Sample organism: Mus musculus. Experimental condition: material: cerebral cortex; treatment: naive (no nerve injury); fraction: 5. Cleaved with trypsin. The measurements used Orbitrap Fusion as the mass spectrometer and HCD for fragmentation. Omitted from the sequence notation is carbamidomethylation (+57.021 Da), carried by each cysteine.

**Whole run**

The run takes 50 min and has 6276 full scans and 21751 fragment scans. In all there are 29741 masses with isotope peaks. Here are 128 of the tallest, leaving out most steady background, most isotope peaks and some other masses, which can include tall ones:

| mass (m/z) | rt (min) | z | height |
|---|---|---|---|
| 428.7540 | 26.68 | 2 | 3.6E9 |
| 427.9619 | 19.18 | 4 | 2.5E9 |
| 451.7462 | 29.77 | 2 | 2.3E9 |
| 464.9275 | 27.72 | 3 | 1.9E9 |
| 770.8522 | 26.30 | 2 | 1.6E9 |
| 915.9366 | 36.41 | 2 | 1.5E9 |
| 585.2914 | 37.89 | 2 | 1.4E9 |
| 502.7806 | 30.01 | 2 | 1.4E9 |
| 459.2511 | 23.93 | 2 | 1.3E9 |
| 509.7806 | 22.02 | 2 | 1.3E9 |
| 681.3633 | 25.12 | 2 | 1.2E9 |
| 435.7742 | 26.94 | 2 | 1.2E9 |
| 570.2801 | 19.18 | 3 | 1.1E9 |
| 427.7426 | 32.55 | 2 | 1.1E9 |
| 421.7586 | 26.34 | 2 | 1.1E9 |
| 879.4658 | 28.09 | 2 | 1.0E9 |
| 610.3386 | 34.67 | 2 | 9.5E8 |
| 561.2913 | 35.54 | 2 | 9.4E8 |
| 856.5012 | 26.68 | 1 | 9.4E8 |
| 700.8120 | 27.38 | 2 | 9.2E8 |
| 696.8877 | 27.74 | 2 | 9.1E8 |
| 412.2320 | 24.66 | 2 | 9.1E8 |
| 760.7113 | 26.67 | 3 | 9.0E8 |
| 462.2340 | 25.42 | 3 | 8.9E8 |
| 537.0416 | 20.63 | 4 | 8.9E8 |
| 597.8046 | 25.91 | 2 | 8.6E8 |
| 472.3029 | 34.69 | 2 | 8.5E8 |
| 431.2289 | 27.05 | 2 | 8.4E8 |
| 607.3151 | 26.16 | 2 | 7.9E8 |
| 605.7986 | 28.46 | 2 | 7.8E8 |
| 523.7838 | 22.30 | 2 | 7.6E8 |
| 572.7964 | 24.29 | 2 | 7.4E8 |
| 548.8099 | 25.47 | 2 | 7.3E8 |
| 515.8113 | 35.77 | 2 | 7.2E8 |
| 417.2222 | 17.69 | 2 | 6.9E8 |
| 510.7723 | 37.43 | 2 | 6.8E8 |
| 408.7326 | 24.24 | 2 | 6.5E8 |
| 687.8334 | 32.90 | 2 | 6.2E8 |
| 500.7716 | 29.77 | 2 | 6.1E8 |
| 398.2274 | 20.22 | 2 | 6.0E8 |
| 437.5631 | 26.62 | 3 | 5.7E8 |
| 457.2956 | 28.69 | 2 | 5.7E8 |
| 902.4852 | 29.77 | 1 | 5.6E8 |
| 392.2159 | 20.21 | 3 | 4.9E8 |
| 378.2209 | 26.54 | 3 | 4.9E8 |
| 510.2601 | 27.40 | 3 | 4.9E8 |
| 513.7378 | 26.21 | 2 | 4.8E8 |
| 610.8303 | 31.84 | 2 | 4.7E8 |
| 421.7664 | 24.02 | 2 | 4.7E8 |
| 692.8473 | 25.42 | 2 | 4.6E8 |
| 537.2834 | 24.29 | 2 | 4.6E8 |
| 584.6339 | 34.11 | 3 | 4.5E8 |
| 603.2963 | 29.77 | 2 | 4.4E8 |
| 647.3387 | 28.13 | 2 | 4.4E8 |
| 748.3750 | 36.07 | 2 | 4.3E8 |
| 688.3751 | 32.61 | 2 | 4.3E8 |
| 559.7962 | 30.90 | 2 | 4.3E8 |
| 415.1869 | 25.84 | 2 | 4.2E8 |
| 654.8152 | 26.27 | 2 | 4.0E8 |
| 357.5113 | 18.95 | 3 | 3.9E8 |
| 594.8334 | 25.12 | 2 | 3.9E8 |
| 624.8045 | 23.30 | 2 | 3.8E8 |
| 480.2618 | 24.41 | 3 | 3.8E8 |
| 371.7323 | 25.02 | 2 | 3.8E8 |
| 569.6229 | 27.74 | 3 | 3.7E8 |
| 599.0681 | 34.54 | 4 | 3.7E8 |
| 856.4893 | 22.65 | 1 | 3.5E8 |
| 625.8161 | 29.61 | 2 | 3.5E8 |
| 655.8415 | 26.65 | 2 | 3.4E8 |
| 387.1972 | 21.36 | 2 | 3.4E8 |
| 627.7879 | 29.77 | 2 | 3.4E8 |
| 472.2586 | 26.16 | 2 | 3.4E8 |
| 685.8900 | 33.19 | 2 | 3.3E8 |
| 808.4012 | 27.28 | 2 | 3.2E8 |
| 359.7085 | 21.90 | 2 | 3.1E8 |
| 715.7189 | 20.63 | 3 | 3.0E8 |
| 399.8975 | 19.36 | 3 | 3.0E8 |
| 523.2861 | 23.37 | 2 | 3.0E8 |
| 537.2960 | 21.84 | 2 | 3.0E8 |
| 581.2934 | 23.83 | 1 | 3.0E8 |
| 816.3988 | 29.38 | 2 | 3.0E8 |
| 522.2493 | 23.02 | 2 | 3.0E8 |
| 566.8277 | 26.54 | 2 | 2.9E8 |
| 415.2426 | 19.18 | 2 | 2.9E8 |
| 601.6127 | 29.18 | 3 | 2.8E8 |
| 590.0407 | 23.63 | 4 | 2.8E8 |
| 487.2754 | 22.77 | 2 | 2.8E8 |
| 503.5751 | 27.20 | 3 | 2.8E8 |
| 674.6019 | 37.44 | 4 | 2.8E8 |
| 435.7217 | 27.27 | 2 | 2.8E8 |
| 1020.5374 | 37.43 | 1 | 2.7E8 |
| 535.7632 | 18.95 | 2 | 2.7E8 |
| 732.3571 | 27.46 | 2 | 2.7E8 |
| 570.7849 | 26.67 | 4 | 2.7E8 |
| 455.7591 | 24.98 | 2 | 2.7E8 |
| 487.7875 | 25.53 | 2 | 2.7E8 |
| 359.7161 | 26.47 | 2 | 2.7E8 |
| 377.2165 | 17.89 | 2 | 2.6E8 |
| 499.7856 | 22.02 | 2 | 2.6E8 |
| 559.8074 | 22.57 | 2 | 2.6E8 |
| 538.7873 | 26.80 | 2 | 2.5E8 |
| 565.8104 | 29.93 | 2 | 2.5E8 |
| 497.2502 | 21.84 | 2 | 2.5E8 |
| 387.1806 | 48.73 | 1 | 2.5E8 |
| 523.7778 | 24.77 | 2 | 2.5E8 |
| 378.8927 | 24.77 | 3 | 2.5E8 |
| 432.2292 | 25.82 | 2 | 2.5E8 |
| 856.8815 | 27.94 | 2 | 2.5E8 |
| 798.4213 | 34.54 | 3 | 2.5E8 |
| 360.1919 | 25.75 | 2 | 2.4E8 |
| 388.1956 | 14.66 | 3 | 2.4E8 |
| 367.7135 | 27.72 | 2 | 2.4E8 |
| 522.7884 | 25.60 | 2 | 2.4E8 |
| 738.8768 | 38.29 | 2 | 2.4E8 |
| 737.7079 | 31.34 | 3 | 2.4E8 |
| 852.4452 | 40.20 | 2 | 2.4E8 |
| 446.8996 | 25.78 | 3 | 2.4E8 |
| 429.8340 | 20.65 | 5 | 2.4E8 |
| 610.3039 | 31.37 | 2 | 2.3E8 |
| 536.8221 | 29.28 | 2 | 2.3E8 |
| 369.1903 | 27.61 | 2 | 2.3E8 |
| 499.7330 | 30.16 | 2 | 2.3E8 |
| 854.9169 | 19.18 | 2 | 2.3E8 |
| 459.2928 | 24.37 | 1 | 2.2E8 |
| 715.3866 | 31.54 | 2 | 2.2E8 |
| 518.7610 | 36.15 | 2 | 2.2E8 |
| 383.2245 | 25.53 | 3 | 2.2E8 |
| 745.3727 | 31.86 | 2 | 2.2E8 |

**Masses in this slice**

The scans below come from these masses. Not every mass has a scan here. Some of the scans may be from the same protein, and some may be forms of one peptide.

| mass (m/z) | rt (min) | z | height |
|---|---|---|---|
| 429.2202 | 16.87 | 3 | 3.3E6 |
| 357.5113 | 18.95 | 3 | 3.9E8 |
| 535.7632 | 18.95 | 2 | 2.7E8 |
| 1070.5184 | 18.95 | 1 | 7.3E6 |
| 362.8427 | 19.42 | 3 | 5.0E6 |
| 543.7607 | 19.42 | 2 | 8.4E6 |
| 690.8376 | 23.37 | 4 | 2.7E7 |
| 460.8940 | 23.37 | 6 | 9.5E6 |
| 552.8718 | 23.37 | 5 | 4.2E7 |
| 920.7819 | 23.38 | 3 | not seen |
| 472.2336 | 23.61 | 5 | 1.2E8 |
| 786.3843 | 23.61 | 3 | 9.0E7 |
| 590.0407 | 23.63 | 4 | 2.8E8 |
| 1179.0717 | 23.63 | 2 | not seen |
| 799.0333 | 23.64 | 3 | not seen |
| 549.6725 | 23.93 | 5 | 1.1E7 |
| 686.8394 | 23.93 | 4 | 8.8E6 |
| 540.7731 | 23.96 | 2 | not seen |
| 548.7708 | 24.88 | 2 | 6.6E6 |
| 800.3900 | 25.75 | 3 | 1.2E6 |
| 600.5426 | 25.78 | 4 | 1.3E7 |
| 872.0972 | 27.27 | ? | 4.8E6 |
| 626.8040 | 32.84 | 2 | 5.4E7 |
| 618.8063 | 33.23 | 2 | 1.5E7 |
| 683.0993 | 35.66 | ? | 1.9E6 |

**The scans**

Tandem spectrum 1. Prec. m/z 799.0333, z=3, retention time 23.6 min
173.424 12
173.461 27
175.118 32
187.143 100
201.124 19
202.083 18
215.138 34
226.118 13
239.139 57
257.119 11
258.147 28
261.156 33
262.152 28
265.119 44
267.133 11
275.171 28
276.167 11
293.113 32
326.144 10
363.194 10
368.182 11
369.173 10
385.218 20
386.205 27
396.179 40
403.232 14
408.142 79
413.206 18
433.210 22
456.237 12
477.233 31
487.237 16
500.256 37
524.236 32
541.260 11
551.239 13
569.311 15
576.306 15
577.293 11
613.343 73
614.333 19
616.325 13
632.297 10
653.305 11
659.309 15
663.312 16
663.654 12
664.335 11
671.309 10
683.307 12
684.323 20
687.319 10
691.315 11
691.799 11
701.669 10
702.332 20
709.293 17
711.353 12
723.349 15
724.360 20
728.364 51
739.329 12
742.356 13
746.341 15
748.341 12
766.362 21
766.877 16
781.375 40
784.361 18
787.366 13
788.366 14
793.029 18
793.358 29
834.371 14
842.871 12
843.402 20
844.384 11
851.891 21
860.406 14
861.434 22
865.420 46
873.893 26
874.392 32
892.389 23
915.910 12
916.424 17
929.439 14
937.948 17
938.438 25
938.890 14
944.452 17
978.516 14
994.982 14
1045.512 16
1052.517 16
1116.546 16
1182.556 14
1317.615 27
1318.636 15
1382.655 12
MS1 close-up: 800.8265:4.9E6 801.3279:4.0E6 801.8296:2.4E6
Best match: YEDIKSKEEQELHDIHSTR and a calcium ion in place of two protons (+37.947 Da), position not fixed by the fragments
Est. probability: 90%
Source protein: Neuronal membrane glycoprotein M6-a (Gpm6a, P35802)
Annotation:
408.142 → b3
613.343 → y5
728.364 → y6
865.420 → y7
265.119 → a2
500.256 → y4
293.113 → b2
175.118 → y1
874.392 → y14++ 13C
793.358 → precursor-NH3+++
873.893 → y14++
433.210 → y7++
793.029 → precursor-H2O+++
709.293 → b11++
937.948 → y15++
834.371 → b13++
978.516 → y8
929.439 → y15-NH3++
711.353 → y6-NH3
276.167 → y2
363.194 → y3
326.144 → int. HST
632.297 → b5-NH3

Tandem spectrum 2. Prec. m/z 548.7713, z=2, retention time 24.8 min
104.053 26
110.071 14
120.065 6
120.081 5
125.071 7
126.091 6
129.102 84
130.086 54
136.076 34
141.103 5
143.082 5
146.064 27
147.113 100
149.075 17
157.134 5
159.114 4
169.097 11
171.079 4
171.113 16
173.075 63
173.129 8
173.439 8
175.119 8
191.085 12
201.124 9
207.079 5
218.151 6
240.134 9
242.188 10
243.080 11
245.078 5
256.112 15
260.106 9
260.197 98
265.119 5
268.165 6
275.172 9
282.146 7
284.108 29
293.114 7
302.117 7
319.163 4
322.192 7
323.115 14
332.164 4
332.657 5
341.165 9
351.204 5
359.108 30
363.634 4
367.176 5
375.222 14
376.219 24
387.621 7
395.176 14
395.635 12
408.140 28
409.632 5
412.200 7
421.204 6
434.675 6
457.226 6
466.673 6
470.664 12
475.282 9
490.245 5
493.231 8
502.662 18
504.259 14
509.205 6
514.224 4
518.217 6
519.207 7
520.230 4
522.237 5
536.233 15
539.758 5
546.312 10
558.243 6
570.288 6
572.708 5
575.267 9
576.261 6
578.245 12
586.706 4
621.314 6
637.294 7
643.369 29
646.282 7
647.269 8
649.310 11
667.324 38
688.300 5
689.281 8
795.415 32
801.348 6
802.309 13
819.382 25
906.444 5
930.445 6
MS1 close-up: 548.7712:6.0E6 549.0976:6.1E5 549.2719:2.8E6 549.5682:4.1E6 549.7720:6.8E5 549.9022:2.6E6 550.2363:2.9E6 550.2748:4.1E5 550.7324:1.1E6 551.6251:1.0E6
Best match: [Delta:H(2)C(2)]-M[Oxidation]QKYEDIK
Est. probability: 90%
Source protein: Neuronal membrane glycoprotein M6-a (Gpm6a, P35802)
Annotation:
147.113 → y1
260.197 → y2
129.102 → y1-H2O
130.086 → y1-NH3
667.324 → y5
136.076 → Imm-Y
795.415 → y6
284.108 → b2-H2O
408.140 → int. YED
146.064 → a1
104.053 → Imm-M
536.233 → int. KYED
504.259 → y4
375.222 → y3
649.310 → y5-H2O
575.267 → b4-H2O
412.200 → b3-H2O
302.117 → b2
421.204 → int. KYE
539.758 → precursor-H2O++
906.444 → y7-NH3

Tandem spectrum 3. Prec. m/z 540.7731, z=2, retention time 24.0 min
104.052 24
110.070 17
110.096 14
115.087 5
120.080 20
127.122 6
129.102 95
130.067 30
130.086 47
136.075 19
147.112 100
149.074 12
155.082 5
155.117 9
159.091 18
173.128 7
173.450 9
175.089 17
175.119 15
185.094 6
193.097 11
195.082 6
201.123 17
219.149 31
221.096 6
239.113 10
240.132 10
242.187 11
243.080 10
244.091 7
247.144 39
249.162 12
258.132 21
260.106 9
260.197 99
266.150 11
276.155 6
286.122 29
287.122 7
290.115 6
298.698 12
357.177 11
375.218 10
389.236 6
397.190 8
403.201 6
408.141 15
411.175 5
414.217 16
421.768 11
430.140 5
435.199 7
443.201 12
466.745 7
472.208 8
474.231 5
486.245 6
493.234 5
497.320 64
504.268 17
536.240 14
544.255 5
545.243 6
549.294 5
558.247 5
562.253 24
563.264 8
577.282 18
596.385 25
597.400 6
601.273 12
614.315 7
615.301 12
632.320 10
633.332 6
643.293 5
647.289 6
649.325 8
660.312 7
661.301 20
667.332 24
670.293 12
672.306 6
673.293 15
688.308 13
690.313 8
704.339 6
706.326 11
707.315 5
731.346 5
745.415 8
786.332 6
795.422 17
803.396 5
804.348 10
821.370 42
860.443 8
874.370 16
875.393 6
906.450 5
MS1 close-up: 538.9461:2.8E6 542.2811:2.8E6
Compared with scan 2, the neutral mass is about 16.00 Da lighter. Shared peaks include scan 2's y1, y2, y3, y4, y5 and y6. Shifted by that mass: scan 2's b2 to 286.122.
Best match: [Delta:H(2)C(2)]-MQKYEDIK
Est. probability: 90%
Source protein: Neuronal membrane glycoprotein M6-a (Gpm6a, P35802)
Annotation:
147.112 → y1
260.197 → y2
129.102 → y1-H2O
130.086 → y1-NH3
130.067 → a1
286.122 → b2
667.332 → y5
104.052 → Imm-M
258.132 → a2
136.075 → Imm-Y
577.282 → b4
795.422 → y6
504.268 → y4
414.217 → b3
408.141 → int. YED
536.240 → int. KYED
688.308 → b5-H2O
242.187 → y2-H2O
706.326 → b5
375.218 → y3
649.325 → y5-H2O
397.190 → b3-NH3
411.175 → b6++
906.450 → y7-NH3

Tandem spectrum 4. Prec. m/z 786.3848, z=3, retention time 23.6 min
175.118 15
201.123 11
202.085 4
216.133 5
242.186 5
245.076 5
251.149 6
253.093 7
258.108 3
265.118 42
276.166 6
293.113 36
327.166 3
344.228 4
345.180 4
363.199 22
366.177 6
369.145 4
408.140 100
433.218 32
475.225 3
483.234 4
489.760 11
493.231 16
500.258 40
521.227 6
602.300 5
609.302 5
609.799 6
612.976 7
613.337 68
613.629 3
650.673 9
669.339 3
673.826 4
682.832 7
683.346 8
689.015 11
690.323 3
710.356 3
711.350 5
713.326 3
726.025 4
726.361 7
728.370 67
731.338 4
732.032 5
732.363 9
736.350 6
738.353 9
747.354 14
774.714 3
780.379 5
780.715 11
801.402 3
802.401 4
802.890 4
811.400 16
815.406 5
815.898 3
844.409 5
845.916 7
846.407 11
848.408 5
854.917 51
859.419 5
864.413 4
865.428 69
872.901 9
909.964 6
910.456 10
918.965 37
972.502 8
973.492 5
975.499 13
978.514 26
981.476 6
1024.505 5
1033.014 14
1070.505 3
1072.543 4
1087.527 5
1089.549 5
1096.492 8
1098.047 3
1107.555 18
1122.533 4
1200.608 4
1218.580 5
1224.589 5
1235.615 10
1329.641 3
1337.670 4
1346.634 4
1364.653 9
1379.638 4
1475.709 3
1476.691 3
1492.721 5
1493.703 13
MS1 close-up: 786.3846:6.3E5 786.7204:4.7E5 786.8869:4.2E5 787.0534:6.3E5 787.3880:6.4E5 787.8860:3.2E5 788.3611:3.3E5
Relative to scan 1, this peptide measures about 37.95 Da lighter. The peaks in common include scan 1's y2, y3, y4, y5, y6, y7, y7++ and y8. Shifted by that mass, divided by the ion's charge: scan 1's b11++ to 690.323, y14++ to 854.917, y15++ to 918.965.
Best match: YEDIKSKEEQELHDIHSTR
Est. probability: 99%
Source protein: Neuronal membrane glycoprotein M6-a (Gpm6a, P35802)
Annotation:
408.140 → b3
865.428 → y7
613.337 → y5
728.370 → y6
854.917 → y14++
265.118 → a2
500.258 → y4
918.965 → y15++
293.113 → b2
433.218 → y7++
978.514 → y8
363.199 → y3
1107.555 → y9
811.400 → y13++
493.231 → a4
175.118 → y1
1033.014 → y17++
747.354 → y12++
1493.703 → y12
975.499 → y16++
489.760 → y8++
846.407 → y14-NH3++
780.715 → precursor-NH3+++
689.015 → y17+++
910.456 → y15-NH3++
1235.615 → y10
732.363 → y18+++ 13C
1364.653 → y11
650.673 → y16+++
872.901 → b14++
738.353 → b12-NH3++
845.916 → y14-H2O++
253.093 → int. HD
682.832 → y11++
276.166 → y2
736.350 → b6
909.964 → y15-H2O++
366.177 → int. LHD
521.227 → b4
609.799 → y10-NH3++
251.149 → int. LH
1492.721 → b12
1024.505 → y17-NH3++
216.133 → int. KS
245.076 → int. ED
1089.549 → y9-H2O
780.379 → precursor-H2O+++
609.302 → y10-H2O++
732.032 → y18+++
848.408 → y7-NH3
711.350 → y6-NH3
1218.580 → y10-NH3
242.186 → int. IK
483.234 → y4-NH3
673.826 → y11-H2O++
802.890 → y13-NH3++
345.180 → int. SKE
1122.533 → b9
802.401 → y13-H2O++
1379.638 → b11
344.228 → int. KSK
258.108 → int. EQ
690.323 → b11++
710.356 → y6-H2O
327.166 → int. SKE-H2O

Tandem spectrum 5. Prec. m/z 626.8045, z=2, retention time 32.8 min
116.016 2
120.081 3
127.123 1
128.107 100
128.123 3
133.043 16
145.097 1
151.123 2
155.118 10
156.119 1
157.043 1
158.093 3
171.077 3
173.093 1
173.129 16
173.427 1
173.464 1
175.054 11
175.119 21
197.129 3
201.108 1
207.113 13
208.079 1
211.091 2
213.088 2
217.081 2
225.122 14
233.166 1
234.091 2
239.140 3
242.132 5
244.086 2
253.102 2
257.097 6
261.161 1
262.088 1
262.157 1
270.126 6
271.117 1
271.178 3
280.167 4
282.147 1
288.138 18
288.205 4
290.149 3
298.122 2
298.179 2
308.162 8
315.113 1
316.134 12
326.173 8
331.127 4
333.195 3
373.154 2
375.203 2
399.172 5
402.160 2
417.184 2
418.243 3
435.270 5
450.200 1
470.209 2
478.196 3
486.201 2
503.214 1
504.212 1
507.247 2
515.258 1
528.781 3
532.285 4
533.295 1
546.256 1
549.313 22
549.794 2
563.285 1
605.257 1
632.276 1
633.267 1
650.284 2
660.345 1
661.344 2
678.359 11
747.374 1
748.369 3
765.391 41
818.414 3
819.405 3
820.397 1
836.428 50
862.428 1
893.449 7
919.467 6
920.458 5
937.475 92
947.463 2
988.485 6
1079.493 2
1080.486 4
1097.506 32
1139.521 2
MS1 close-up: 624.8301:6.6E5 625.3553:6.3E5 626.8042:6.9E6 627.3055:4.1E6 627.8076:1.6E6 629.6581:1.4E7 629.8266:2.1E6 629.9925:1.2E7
Best match: [Acetyl]-ICTASENFLR
Est. probability: 85%
Source protein: Neuronal membrane glycoprotein M6-a (Gpm6a, P35802)
Annotation:
128.107 → a1
937.475 → y8
836.428 → y7
765.391 → y6
1097.506 → y9
549.313 → y4
175.119 → y1
288.138 → a2
133.043 → Imm-C(cam)
316.134 → b2
678.359 → y5
919.467 → y8-H2O
399.172 → b3-H2O
435.270 → y3
1080.486 → y9-NH3
532.285 → y4-NH3
288.205 → y2
331.127 → int. SEN
271.178 → y2-NH3
120.081 → Imm-F
748.369 → y6-NH3
819.405 → y7-NH3
418.243 → y3-NH3
818.414 → y7-H2O
478.196 → int. SENF
158.093 → y1-NH3
1079.493 → y9-H2O
234.091 → int. CT-CO
417.184 → b3
298.122 → b2-H2O
217.081 → int. SE
375.203 → int. NFL
402.160 → int. ASEN
470.209 → b4-H2O
660.345 → y5-H2O
747.374 → y6-H2O
145.097 → int. TA-CO
261.161 → int. FL
262.088 → int. CT
173.093 → int. TA
233.166 → int. FL-CO

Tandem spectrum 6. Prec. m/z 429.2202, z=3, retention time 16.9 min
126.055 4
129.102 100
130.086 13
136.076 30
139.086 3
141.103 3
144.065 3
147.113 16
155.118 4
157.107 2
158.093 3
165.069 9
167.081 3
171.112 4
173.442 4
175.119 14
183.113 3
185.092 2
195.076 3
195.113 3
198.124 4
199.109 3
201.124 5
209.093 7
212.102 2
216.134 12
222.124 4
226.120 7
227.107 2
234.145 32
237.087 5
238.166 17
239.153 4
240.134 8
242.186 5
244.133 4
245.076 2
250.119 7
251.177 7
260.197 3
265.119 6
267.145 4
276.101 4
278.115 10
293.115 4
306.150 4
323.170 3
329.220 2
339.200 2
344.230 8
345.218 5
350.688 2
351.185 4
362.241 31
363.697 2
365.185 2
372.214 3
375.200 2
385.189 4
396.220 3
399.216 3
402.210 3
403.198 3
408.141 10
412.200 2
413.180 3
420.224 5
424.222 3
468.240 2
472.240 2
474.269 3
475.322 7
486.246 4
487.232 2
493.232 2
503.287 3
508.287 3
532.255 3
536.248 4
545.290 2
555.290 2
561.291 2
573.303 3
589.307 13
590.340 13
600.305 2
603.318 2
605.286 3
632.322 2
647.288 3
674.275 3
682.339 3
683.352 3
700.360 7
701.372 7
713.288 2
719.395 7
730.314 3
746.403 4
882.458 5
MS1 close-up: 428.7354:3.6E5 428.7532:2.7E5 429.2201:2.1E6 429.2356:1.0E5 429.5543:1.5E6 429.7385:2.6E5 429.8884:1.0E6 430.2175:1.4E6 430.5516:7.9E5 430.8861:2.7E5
Best match: M[Oxidation]QKYEDIKSK
Est. probability: 99%
Source protein: Neuronal membrane glycoprotein M6-a (Gpm6a, P35802)
Annotation:
129.102 → y1-H2O
234.145 → y2
362.241 → y3
136.076 → Imm-Y
238.166 → y4++
147.113 → y1
130.086 → y1-NH3
216.134 → y2-H2O
408.141 → int. YED
344.230 → y3-H2O
475.322 → y4
719.395 → y6
420.224 → int. QKY
882.458 → y7
276.101 → b2
212.102 → b2-CH4SO
329.220 → int. IKS
561.291 → y9-NH3++

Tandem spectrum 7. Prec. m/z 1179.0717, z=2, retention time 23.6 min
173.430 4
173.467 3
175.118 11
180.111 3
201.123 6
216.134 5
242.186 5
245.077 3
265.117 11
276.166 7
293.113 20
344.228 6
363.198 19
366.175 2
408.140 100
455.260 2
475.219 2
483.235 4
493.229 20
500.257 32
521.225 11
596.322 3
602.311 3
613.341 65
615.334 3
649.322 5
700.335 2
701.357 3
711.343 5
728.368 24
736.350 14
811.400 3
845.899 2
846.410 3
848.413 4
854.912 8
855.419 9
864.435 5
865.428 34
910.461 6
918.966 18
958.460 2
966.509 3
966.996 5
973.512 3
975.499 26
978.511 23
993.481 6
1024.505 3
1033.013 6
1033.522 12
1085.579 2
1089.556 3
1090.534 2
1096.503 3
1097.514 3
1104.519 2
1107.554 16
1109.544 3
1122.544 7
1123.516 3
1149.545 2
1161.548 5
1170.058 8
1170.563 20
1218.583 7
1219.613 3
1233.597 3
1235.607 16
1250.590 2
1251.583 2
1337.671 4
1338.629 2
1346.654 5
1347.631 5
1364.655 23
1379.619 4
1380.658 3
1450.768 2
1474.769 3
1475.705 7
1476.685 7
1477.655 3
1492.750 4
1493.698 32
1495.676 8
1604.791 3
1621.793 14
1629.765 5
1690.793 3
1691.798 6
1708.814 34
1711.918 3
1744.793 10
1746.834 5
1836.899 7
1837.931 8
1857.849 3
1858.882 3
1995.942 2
The same neutral mass as scan 4, in a different charge state and at about the same time. Shared peaks include scan 4's y10, y11, y12, y13++, y14++, y15++, y16++ and y17++.
Best match: YEDIKSKEEQELHDIHSTR
Est. probability: 99%
Source protein: Neuronal membrane glycoprotein M6-a (Gpm6a, P35802)
Annotation:
408.140 → b3
613.341 → y5
1708.814 → y14
865.428 → y7
1493.698 → y12
500.257 → y4
975.499 → y16++
728.368 → y6
978.511 → y8
1364.655 → y11
293.113 → b2
493.229 → a4
1170.563 → precursor-NH3++
363.198 → y3
918.966 → y15++
1235.607 → y10
1107.554 → y9
736.350 → b6
1621.793 → y13
1033.522 → y17++ 13C
175.118 → y1
265.117 → a2
521.225 → b4
1744.793 → b14
855.419 → y14++ 13C
1170.058 → precursor-H2O++
854.912 → y14++
1476.685 → y12-NH3
1475.705 → b12-NH3
1836.899 → y15
1122.544 → b9
276.166 → y2
1218.583 → y10-NH3
1033.013 → y17++
1691.798 → y14-NH3
344.228 → int. KSK
910.461 → y15-NH3++
993.481 → b8
1629.765 → b13
864.435 → b7
242.186 → int. IK
1347.631 → y11-NH3
1346.654 → y11-H2O
711.343 → y6-NH3
966.996 → y16-NH3++
216.134 → int. KS
649.322 → b5
1379.619 → b11
848.413 → y7-NH3
483.235 → y4-NH3
811.400 → y13++
596.322 → y5-NH3
1024.505 → y17-NH3++
245.077 → int. ED
846.410 → y14-NH3++
966.509 → y16-H2O++
1089.556 → y9-H2O
1690.793 → y14-H2O
1251.583 → b10 13C
1250.590 → b10
366.175 → int. LHD
1104.519 → b9-H2O
845.899 → y14-H2O++
1090.534 → y9-NH3

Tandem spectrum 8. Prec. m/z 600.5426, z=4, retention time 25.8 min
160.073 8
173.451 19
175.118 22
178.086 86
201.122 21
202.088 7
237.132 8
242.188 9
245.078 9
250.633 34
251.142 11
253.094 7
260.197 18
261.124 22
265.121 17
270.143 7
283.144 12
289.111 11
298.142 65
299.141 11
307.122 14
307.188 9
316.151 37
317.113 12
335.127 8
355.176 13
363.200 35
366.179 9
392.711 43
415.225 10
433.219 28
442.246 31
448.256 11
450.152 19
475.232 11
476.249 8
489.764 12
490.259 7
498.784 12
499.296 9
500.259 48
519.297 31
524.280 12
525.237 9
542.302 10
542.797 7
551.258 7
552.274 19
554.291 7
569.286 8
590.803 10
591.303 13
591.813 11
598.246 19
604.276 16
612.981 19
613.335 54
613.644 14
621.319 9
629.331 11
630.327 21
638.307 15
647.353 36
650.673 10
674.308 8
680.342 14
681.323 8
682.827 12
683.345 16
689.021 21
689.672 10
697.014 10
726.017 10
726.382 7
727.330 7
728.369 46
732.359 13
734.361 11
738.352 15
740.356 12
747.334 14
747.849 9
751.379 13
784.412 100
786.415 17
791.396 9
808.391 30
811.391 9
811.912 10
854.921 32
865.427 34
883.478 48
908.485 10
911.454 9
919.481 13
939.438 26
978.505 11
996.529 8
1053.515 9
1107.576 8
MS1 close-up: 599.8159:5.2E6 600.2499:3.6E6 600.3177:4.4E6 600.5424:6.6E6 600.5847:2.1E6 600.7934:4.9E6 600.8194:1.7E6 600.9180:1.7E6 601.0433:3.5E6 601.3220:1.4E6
Compared with scan 4, this peptide measures about 42.01 Da heavier. Recurring here: that scan's y8, y8++, y9, y11++, y13++, y14++, y16+++ and y17+++. Shifted by that mass: scan 4's b2 to 335.127, b3 to 450.152.
Best match: [Acetyl]-YEDIKSKEEQELHDIHSTR
Est. probability: 98%
Source protein: Neuronal membrane glycoprotein M6-a (Gpm6a, P35802)
Annotation:
178.086 → a1
613.335 → y5
500.259 → y4
728.369 → y6
363.200 → y3
250.633 → y4++
865.427 → y7
854.921 → y14++
433.219 → y7++
175.118 → y1
689.021 → y17+++
612.981 → y15+++
450.152 → b3
738.352 → y12-H2O++
317.113 → b2-H2O
682.827 → y11++
489.764 → y8++
978.505 → y8
650.673 → y16+++
811.391 → y13++
366.179 → int. LHD
1107.576 → y9
674.308 → b5-NH3
335.127 → b2
554.291 → y9++

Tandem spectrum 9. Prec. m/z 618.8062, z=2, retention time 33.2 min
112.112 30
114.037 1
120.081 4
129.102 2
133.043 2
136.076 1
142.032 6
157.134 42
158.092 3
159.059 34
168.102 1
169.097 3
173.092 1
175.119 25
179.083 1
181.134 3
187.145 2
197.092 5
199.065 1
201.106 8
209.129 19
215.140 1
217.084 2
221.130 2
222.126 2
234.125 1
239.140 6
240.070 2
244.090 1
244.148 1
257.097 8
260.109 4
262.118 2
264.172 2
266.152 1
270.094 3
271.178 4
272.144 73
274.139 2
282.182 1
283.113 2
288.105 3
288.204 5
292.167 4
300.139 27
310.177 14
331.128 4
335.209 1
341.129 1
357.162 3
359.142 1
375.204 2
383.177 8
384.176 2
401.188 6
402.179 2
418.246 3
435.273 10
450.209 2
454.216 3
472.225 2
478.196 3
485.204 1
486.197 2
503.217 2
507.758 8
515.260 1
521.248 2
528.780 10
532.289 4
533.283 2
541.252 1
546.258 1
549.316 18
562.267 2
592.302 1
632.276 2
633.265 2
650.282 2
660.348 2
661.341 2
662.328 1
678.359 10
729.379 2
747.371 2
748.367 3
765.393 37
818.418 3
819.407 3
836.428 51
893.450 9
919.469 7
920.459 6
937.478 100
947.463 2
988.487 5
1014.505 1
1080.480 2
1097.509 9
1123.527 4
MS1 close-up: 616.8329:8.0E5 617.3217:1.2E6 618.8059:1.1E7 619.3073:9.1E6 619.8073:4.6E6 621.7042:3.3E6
Compared with scan 5, the neutral mass is about 16.00 Da lighter. The peaks in common include that scan's y2, y3, y4, y5, y6, y7, y8 and y9. Moved by the same mass: that scan's b2 to 300.139, b3 to 401.188.
Best match: [Delta:H(2)C(2)]-ICTASENFLR
Est. probability: 85%
Source protein: Neuronal membrane glycoprotein M6-a (Gpm6a, P35802)
Annotation:
937.478 → y8
272.144 → a2
836.428 → y7
765.393 → y6
112.112 → a1
300.139 → b2
175.119 → y1
549.316 → y4
678.359 → y5
435.273 → y3
1097.509 → y9
383.177 → b3-H2O
919.469 → y8-H2O
920.459 → y8-NH3
401.188 → b3
288.204 → y2
271.178 → y2-NH3
532.289 → y4-NH3
120.081 → Imm-F
331.128 → int. SEN
418.246 → y3-NH3
158.092 → y1-NH3
819.407 → y7-NH3
818.418 → y7-H2O
454.216 → b4-H2O
748.367 → y6-NH3
478.196 → int. SENF
262.118 → int. NF
1080.480 → y9-NH3
133.043 → Imm-C(cam)
472.225 → b4
660.348 → y5-H2O
217.084 → int. SE
375.204 → int. NFL
173.092 → int. TA
234.125 → int. NF-CO

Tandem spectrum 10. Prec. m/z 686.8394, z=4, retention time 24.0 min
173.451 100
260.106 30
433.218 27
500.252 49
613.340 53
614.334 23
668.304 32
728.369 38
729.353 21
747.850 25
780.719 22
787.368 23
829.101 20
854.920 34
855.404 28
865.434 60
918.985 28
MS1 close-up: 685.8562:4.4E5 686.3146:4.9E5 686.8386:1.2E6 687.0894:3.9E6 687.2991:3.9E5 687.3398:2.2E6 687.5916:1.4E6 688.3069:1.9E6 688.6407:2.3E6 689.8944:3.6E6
Against scan 4, the neutral mass is about 387.20 Da heavier. The peaks in common include that scan's y4, y5, y6, y7, y7++ and y14++.
Best match: MQKYEDIKSKEEQELHDIHSTR
Est. probability: 90%
Source protein: Neuronal membrane glycoprotein M6-a (Gpm6a, P35802)
Annotation:
865.434 → y7
613.340 → y5
500.252 → y4
728.369 → y6
854.920 → y14++
260.106 → b2
433.218 → y7++

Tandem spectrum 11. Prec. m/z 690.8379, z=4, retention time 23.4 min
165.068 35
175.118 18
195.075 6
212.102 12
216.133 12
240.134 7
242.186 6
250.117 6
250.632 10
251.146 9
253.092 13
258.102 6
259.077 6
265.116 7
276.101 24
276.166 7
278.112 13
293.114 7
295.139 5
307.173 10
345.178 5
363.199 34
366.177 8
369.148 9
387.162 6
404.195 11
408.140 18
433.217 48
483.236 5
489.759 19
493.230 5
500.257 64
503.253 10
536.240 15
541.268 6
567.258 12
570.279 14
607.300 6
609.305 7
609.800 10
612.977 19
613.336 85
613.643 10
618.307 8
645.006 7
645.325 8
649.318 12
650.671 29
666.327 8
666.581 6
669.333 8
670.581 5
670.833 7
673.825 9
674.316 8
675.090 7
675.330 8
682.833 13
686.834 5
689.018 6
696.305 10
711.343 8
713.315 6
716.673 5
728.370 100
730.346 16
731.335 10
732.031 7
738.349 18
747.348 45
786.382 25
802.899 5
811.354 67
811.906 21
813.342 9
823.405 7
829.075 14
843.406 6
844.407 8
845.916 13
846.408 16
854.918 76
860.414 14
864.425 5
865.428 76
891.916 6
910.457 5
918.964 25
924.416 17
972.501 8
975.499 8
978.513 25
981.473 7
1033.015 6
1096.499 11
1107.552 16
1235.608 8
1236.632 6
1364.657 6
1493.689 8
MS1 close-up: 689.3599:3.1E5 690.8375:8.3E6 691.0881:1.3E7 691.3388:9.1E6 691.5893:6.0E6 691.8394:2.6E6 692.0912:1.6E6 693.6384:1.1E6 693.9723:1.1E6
Relative to scan 10, the neutral mass is about 15.99 Da heavier. The peaks in common include that scan's y4, y5, y6, y7, y7++ and y14++. Shifted by that mass: scan 10's b2 to 276.101.
Best match: M[Oxidation]QKYEDIKSKEEQELHDIHSTR
Est. probability: 99%
Source protein: Neuronal membrane glycoprotein M6-a (Gpm6a, P35802)
Annotation:
728.370 → y6
613.336 → y5
865.428 → y7
854.918 → y14++
500.257 → y4
433.217 → y7++
747.348 → y12++
363.199 → y3
650.671 → y16+++
978.513 → y8
786.382 → y19+++
918.964 → y15++
276.101 → b2
489.759 → y8++
612.977 → y15+++
408.140 → int. YED
175.118 → y1
738.349 → y12-H2O++
924.416 → b7
1107.552 → y9
846.408 → y14-NH3++
570.279 → b9++
860.414 → b7-CH4SO
682.833 → y11++
845.916 → y14-H2O++
253.092 → int. HD
567.258 → b4
212.102 → b2-CH4SO
216.133 → int. KS
404.195 → b3
696.305 → b5
609.800 → y10-NH3++
307.173 → y5++
250.632 → y4++
673.825 → y11-H2O++
674.316 → y11-NH3++
975.499 → y16++
366.177 → int. LHD
711.343 → y6-NH3
1493.689 → y12
618.307 → y10++
1235.608 → y10
293.114 → int. YE
276.166 → y2
732.031 → y18+++
609.305 → y10-H2O++
265.116 → int. YE-CO
242.186 → int. IK
541.268 → y13+++
1364.657 → y11
387.162 → b3-NH3
259.077 → b2-NH3
891.916 → b14++
1033.015 → y17++
689.018 → y17+++
345.178 → int. SKE
483.236 → y4-NH3
910.457 → y15-NH3++
716.673 → b17+++
802.899 → y13-NH3++

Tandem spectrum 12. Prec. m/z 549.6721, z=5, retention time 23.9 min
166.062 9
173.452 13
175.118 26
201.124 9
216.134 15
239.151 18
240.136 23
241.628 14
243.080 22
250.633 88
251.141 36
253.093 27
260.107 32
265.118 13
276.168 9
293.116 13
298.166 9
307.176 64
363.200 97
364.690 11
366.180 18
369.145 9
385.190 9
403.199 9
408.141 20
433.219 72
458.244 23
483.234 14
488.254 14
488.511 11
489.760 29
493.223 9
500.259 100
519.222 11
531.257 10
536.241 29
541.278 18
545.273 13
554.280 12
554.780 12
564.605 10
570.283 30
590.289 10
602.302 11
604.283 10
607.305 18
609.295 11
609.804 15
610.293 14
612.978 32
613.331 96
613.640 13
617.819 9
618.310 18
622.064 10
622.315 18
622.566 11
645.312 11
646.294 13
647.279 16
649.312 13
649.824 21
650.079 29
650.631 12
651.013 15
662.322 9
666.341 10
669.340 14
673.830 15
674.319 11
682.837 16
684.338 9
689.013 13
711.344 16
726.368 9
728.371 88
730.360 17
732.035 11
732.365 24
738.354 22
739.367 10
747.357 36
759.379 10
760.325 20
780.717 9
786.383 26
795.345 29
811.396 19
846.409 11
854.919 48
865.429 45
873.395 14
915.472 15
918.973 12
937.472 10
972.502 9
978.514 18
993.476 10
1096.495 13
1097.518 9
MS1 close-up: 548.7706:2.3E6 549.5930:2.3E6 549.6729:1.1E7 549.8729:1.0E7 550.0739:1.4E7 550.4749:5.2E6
The same neutral mass as scan 10, in a different charge state and at about the same time. Shared peaks include that scan's b2, y4, y6, y7, y7++ and y14++.
Best match: MQKYEDIKSKEEQELHDIHSTR
Est. probability: 99%
Source protein: Neuronal membrane glycoprotein M6-a (Gpm6a, P35802)
Annotation:
500.259 → y4
363.200 → y3
250.633 → y4++
728.371 → y6
433.219 → y7++
307.176 → y5++
854.919 → y14++
865.429 → y7
747.357 → y12++
612.978 → y15+++
260.107 → b2
570.283 → y14+++
795.345 → b6
489.760 → y8++
253.093 → int. HD
786.383 → y19+++
175.118 → y1
732.365 → y18+++ 13C
738.354 → y12-H2O++
243.080 → b2-NH3
408.141 → int. YED
811.396 → y13++
366.180 → int. LHD
978.514 → y8
618.310 → y10++
541.278 → y13+++
711.344 → b17+++
682.837 → y11++
216.134 → int. KS
609.804 → y10-NH3++
673.830 → y11-H2O++
483.234 → y4-NH3
241.628 → y4-H2O++
545.273 → y9-H2O++
265.118 → int. YE-CO
293.116 → int. YE
689.013 → y17+++
554.780 → y9++ 13C
554.280 → y9++
918.973 → y15++
364.690 → y6++
674.319 → y11-NH3++
846.409 → y14-NH3++
732.035 → y18+++
276.168 → y2
298.166 → y5-H2O++
617.819 → b10-NH3++

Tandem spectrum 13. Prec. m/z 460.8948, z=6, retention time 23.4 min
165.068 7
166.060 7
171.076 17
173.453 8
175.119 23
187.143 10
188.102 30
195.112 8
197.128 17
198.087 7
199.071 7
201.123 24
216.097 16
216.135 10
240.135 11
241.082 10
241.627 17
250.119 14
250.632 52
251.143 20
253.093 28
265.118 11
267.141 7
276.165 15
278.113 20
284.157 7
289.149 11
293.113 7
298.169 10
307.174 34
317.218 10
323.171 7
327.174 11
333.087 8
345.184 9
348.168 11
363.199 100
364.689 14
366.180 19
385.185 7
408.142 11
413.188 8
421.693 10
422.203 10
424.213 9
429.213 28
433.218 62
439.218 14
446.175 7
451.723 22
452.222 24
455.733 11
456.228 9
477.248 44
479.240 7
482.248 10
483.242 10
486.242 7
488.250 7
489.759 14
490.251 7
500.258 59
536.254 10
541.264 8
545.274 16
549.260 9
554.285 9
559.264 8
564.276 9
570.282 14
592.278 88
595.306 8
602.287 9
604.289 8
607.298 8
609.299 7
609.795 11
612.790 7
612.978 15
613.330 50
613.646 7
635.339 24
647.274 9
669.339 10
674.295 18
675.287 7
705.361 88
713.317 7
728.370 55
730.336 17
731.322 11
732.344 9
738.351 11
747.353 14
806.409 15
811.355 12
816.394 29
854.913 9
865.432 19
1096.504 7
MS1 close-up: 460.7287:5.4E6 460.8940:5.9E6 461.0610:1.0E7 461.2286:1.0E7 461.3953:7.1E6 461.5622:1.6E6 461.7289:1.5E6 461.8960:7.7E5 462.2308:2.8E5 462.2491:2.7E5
The same neutral mass as scan 11, at another charge and at about the same time. The peaks in common include that scan's y6, y7, y7++, y8++, y12++, y13+++, y14++ and y15+++.
Best match: M[Oxidation]QKYEDIKSKEEQELHDIHSTR
Est. probability: 99%
Source protein: Neuronal membrane glycoprotein M6-a (Gpm6a, P35802)
Annotation:
363.199 → y3
433.218 → y7++
500.258 → y4
728.370 → y6
250.632 → y4++
613.330 → y5
307.174 → y5++
175.119 → y1
366.180 → int. LHD
865.432 → y7
241.627 → y4-H2O++
545.274 → y9-H2O++
612.978 → y15+++
276.165 → y2
364.689 → y6++
489.759 → y8++
570.282 → b9++
747.353 → y12++
408.142 → int. YED
738.351 → y12-H2O++
289.149 → y7+++
609.795 → y10-NH3++
298.169 → y5-H2O++
482.248 → y4-H2O
424.213 → y7-H2O++
345.184 → y3-H2O
549.260 → b4-H2O
554.285 → y9++
854.913 → y14++
541.264 → y13+++
609.299 → y10-H2O++

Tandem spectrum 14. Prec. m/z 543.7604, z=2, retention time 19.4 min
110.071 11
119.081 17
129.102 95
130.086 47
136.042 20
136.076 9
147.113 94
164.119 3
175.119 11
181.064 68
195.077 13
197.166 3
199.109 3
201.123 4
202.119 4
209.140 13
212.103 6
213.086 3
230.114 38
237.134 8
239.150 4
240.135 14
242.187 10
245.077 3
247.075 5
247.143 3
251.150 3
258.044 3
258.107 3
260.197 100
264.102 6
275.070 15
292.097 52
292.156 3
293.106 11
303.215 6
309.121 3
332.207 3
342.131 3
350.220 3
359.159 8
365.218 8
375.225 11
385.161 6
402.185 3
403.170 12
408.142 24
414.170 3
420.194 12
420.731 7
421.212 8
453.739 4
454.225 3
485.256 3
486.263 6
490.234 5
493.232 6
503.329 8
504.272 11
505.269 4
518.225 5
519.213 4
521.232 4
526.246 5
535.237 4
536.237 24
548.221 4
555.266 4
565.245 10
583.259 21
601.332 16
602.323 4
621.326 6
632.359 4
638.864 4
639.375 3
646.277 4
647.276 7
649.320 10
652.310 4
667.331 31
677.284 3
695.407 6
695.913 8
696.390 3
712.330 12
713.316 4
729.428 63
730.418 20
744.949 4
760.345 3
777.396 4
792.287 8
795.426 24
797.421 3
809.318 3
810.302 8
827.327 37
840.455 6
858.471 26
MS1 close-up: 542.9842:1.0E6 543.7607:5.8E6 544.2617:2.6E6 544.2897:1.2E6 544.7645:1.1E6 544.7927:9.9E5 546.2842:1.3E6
Relative to scan 3, the neutral mass is about 5.97 Da heavier. Shared peaks include scan 3's y1, y2, y3, y4, y5 and y6. Shifted by that mass, divided by the ion's charge: that scan's b2 to 292.097, b3 to 420.194, b4 to 583.259, b6++ to 414.170.
Best match: M[Dioxidation]QKYEDIK
Est. probability: 90%
Source protein: Neuronal membrane glycoprotein M6-a (Gpm6a, P35802)
Annotation:
260.197 → y2
129.102 → y1-H2O
147.113 → y1
292.097 → b2
130.086 → y1-NH3
827.327 → b6
667.331 → y5
408.142 → int. YED
536.237 → int. KYED
795.426 → y6
583.259 → b4
136.042 → a1
275.070 → b2-NH3
403.170 → b3-NH3
420.194 → b3
375.225 → y3
504.272 → y4
242.187 → y2-H2O
649.320 → y5-H2O
565.245 → b4-H2O
136.076 → Imm-Y
810.302 → b6-NH3
421.212 → int. KYE
264.102 → a2
486.263 → y4-H2O
453.739 → y7-NH3++
414.170 → b6++
402.185 → b3-H2O
809.318 → b6-H2O
245.077 → int. ED

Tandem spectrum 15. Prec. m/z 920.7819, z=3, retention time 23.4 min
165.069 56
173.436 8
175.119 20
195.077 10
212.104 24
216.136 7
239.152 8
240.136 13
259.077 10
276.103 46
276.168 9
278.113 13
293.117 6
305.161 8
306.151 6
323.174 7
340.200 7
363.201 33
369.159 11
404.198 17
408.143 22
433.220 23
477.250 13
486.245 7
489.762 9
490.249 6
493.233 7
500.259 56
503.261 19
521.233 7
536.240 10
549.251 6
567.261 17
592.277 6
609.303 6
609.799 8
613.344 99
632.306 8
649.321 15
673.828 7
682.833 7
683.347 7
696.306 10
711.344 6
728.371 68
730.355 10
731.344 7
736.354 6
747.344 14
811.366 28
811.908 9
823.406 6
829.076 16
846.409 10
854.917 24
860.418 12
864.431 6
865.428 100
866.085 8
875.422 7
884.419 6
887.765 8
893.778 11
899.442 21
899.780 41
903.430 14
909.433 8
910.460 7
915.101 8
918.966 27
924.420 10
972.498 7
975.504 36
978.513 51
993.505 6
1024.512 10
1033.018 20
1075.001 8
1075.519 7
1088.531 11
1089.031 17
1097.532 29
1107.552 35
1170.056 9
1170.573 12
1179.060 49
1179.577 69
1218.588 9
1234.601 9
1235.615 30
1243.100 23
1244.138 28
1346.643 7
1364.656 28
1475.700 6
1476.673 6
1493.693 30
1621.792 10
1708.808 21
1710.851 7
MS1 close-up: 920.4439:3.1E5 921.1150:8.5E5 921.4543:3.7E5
The same neutral mass as scan 13, in a different charge state and at about the same time. The peaks in common include that scan's y4, y5, y6, y7, y7++, y8++, y12++ and y14++.
Best match: M[Oxidation]QKYEDIKSKEEQELHDIHSTR
Est. probability: 99%
Source protein: Neuronal membrane glycoprotein M6-a (Gpm6a, P35802)
Annotation:
865.428 → y7
613.344 → y5
728.371 → y6
500.259 → y4
978.513 → y8
1179.060 → y19++
276.103 → b2
975.504 → y16++
1107.552 → y9
363.201 → y3
1493.693 → y12
1235.615 → y10
1097.532 → y18++
1364.656 → y11
918.966 → y15++
854.917 → y14++
212.104 → b2-CH4SO
1243.100 → b20++
433.220 → y7++
408.143 → int. YED
1708.808 → y14
175.119 → y1
1033.018 → y17++
503.261 → b4-CH4SO
1089.031 → y18-NH3++
567.261 → b4
404.198 → b3
747.344 → y12++
860.418 → b7-CH4SO
1170.573 → y19-NH3++
1088.531 → y18-H2O++
1621.792 → y13
259.077 → b2-NH3
924.420 → b7
536.240 → int. KYED
1024.512 → y17-NH3++
696.306 → b5
846.409 → y14-NH3++
489.762 → y8++
276.168 → y2
1218.588 → y10-NH3
1234.601 → y20-NH3++
1170.056 → y19-H2O++
609.799 → y10-NH3++
915.101 → precursor-NH3+++
632.306 → b5-CH4SO
910.460 → y15-NH3++
216.136 → int. KS
682.833 → y11++
673.828 → y11-H2O++
340.200 → b3-CH4SO
1346.643 → y11-H2O
1475.700 → y12-H2O
609.303 → y10-H2O++
1476.673 → y12-NH3
549.251 → b4-H2O
711.344 → y6-NH3

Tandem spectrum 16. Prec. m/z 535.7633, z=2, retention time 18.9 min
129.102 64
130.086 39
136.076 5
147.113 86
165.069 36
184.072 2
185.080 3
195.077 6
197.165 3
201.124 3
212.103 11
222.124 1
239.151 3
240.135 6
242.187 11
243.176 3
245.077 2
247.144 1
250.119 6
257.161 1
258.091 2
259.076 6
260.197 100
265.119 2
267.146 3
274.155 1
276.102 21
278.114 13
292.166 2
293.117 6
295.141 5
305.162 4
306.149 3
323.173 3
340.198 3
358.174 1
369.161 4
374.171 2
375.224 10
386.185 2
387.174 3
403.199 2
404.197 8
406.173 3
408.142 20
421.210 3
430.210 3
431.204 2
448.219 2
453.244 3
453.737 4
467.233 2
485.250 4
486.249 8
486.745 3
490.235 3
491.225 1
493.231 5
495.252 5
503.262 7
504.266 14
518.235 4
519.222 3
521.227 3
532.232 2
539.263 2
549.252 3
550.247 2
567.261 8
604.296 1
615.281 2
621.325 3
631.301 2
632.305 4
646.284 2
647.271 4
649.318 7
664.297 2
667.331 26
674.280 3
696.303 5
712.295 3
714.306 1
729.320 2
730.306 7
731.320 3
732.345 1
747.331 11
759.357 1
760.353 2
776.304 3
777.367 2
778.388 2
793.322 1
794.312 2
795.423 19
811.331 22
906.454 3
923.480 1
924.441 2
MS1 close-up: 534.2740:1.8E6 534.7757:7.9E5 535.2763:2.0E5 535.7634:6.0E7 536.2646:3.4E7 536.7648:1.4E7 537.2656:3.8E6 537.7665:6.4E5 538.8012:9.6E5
Relative to scan 2, the neutral mass is about 26.02 Da lighter. The peaks in common include scan 2's y1, y2, y3, y4, y5 and y6. Moved by the same mass: that scan's b2 to 276.102.
Best match: M[Oxidation]QKYEDIK
Est. probability: 99%
Source protein: Neuronal membrane glycoprotein M6-a (Gpm6a, P35802)
Annotation:
260.197 → y2
147.113 → y1
129.102 → y1-H2O
130.086 → y1-NH3
667.331 → y5
811.331 → b6
276.102 → b2
408.142 → int. YED
795.423 → y6
504.266 → y4
242.187 → y2-H2O
212.103 → b2-CH4SO
747.331 → b6-CH4SO
375.224 → y3
404.197 → b3
567.261 → b4
649.318 → y5-H2O
503.262 → b4-CH4SO
259.076 → b2-NH3
136.076 → Imm-Y
696.303 → b5
453.737 → y7-NH3++
632.305 → b5-CH4SO
906.454 → y7-NH3
340.198 → b3-CH4SO
521.227 → int. YEDI
421.210 → int. KYE
406.173 → b6++
549.252 → b4-H2O
453.244 → y7-H2O++
387.174 → b3-NH3
403.199 → int. KYE-H2O
539.263 → a4
794.312 → b6-NH3
258.091 → b2-H2O
292.166 → int. KY
245.077 → int. ED
386.185 → b3-H2O
793.322 → b6-H2O
923.480 → y7
257.161 → int. QK

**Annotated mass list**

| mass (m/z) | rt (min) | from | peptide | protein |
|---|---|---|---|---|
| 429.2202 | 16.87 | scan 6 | M[Oxidation]QKYEDIKSK | Gpm6a |
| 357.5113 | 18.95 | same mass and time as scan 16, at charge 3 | M[Oxidation]QKYEDIK | Gpm6a |
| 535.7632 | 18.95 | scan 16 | M[Oxidation]QKYEDIK | Gpm6a |
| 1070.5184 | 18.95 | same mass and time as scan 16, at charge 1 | M[Oxidation]QKYEDIK | Gpm6a |
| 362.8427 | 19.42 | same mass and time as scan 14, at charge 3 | M[Dioxidation]QKYEDIK | Gpm6a |
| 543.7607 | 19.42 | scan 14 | M[Dioxidation]QKYEDIK | Gpm6a |
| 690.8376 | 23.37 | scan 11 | M[Oxidation]QKYEDIKSKEEQELHDIHSTR | Gpm6a |
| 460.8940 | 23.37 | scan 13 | M[Oxidation]QKYEDIKSKEEQELHDIHSTR | Gpm6a |
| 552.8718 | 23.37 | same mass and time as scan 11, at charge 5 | M[Oxidation]QKYEDIKSKEEQELHDIHSTR | Gpm6a |
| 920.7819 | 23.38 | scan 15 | M[Oxidation]QKYEDIKSKEEQELHDIHSTR | Gpm6a |
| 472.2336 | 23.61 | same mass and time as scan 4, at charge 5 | YEDIKSKEEQELHDIHSTR | Gpm6a |
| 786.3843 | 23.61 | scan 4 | YEDIKSKEEQELHDIHSTR | Gpm6a |
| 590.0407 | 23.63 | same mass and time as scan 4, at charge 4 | YEDIKSKEEQELHDIHSTR | Gpm6a |
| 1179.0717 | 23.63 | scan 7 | YEDIKSKEEQELHDIHSTR | Gpm6a |
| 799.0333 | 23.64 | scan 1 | YEDIKSKEEQELHDIHSTR with a calcium ion in place of two protons (+37.947 Da) (unlocalised) | Gpm6a |
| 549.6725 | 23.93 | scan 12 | MQKYEDIKSKEEQELHDIHSTR | Gpm6a |
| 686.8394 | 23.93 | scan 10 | MQKYEDIKSKEEQELHDIHSTR | Gpm6a |
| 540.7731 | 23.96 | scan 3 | [Delta:H(2)C(2)]-MQKYEDIK | Gpm6a |
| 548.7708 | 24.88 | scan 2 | [Delta:H(2)C(2)]-M[Oxidation]QKYEDIK | Gpm6a |
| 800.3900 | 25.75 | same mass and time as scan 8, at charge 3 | [Acetyl]-YEDIKSKEEQELHDIHSTR | Gpm6a |
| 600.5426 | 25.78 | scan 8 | [Acetyl]-YEDIKSKEEQELHDIHSTR | Gpm6a |
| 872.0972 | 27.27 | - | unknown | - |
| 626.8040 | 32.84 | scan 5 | [Acetyl]-ICTASENFLR | Gpm6a |
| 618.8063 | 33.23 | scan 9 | [Delta:H(2)C(2)]-ICTASENFLR | Gpm6a |
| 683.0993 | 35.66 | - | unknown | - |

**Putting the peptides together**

- Scans 1, 2, 3, 4, 5, 6, 7, 8, 9, 10, 11, 12, 13, 14, 15 and 16: 5 peptides of Neuronal membrane glycoprotein M6-a (Gpm6a, P35802). These scans cover residues 191-200 and 248-269 of its 278 residues.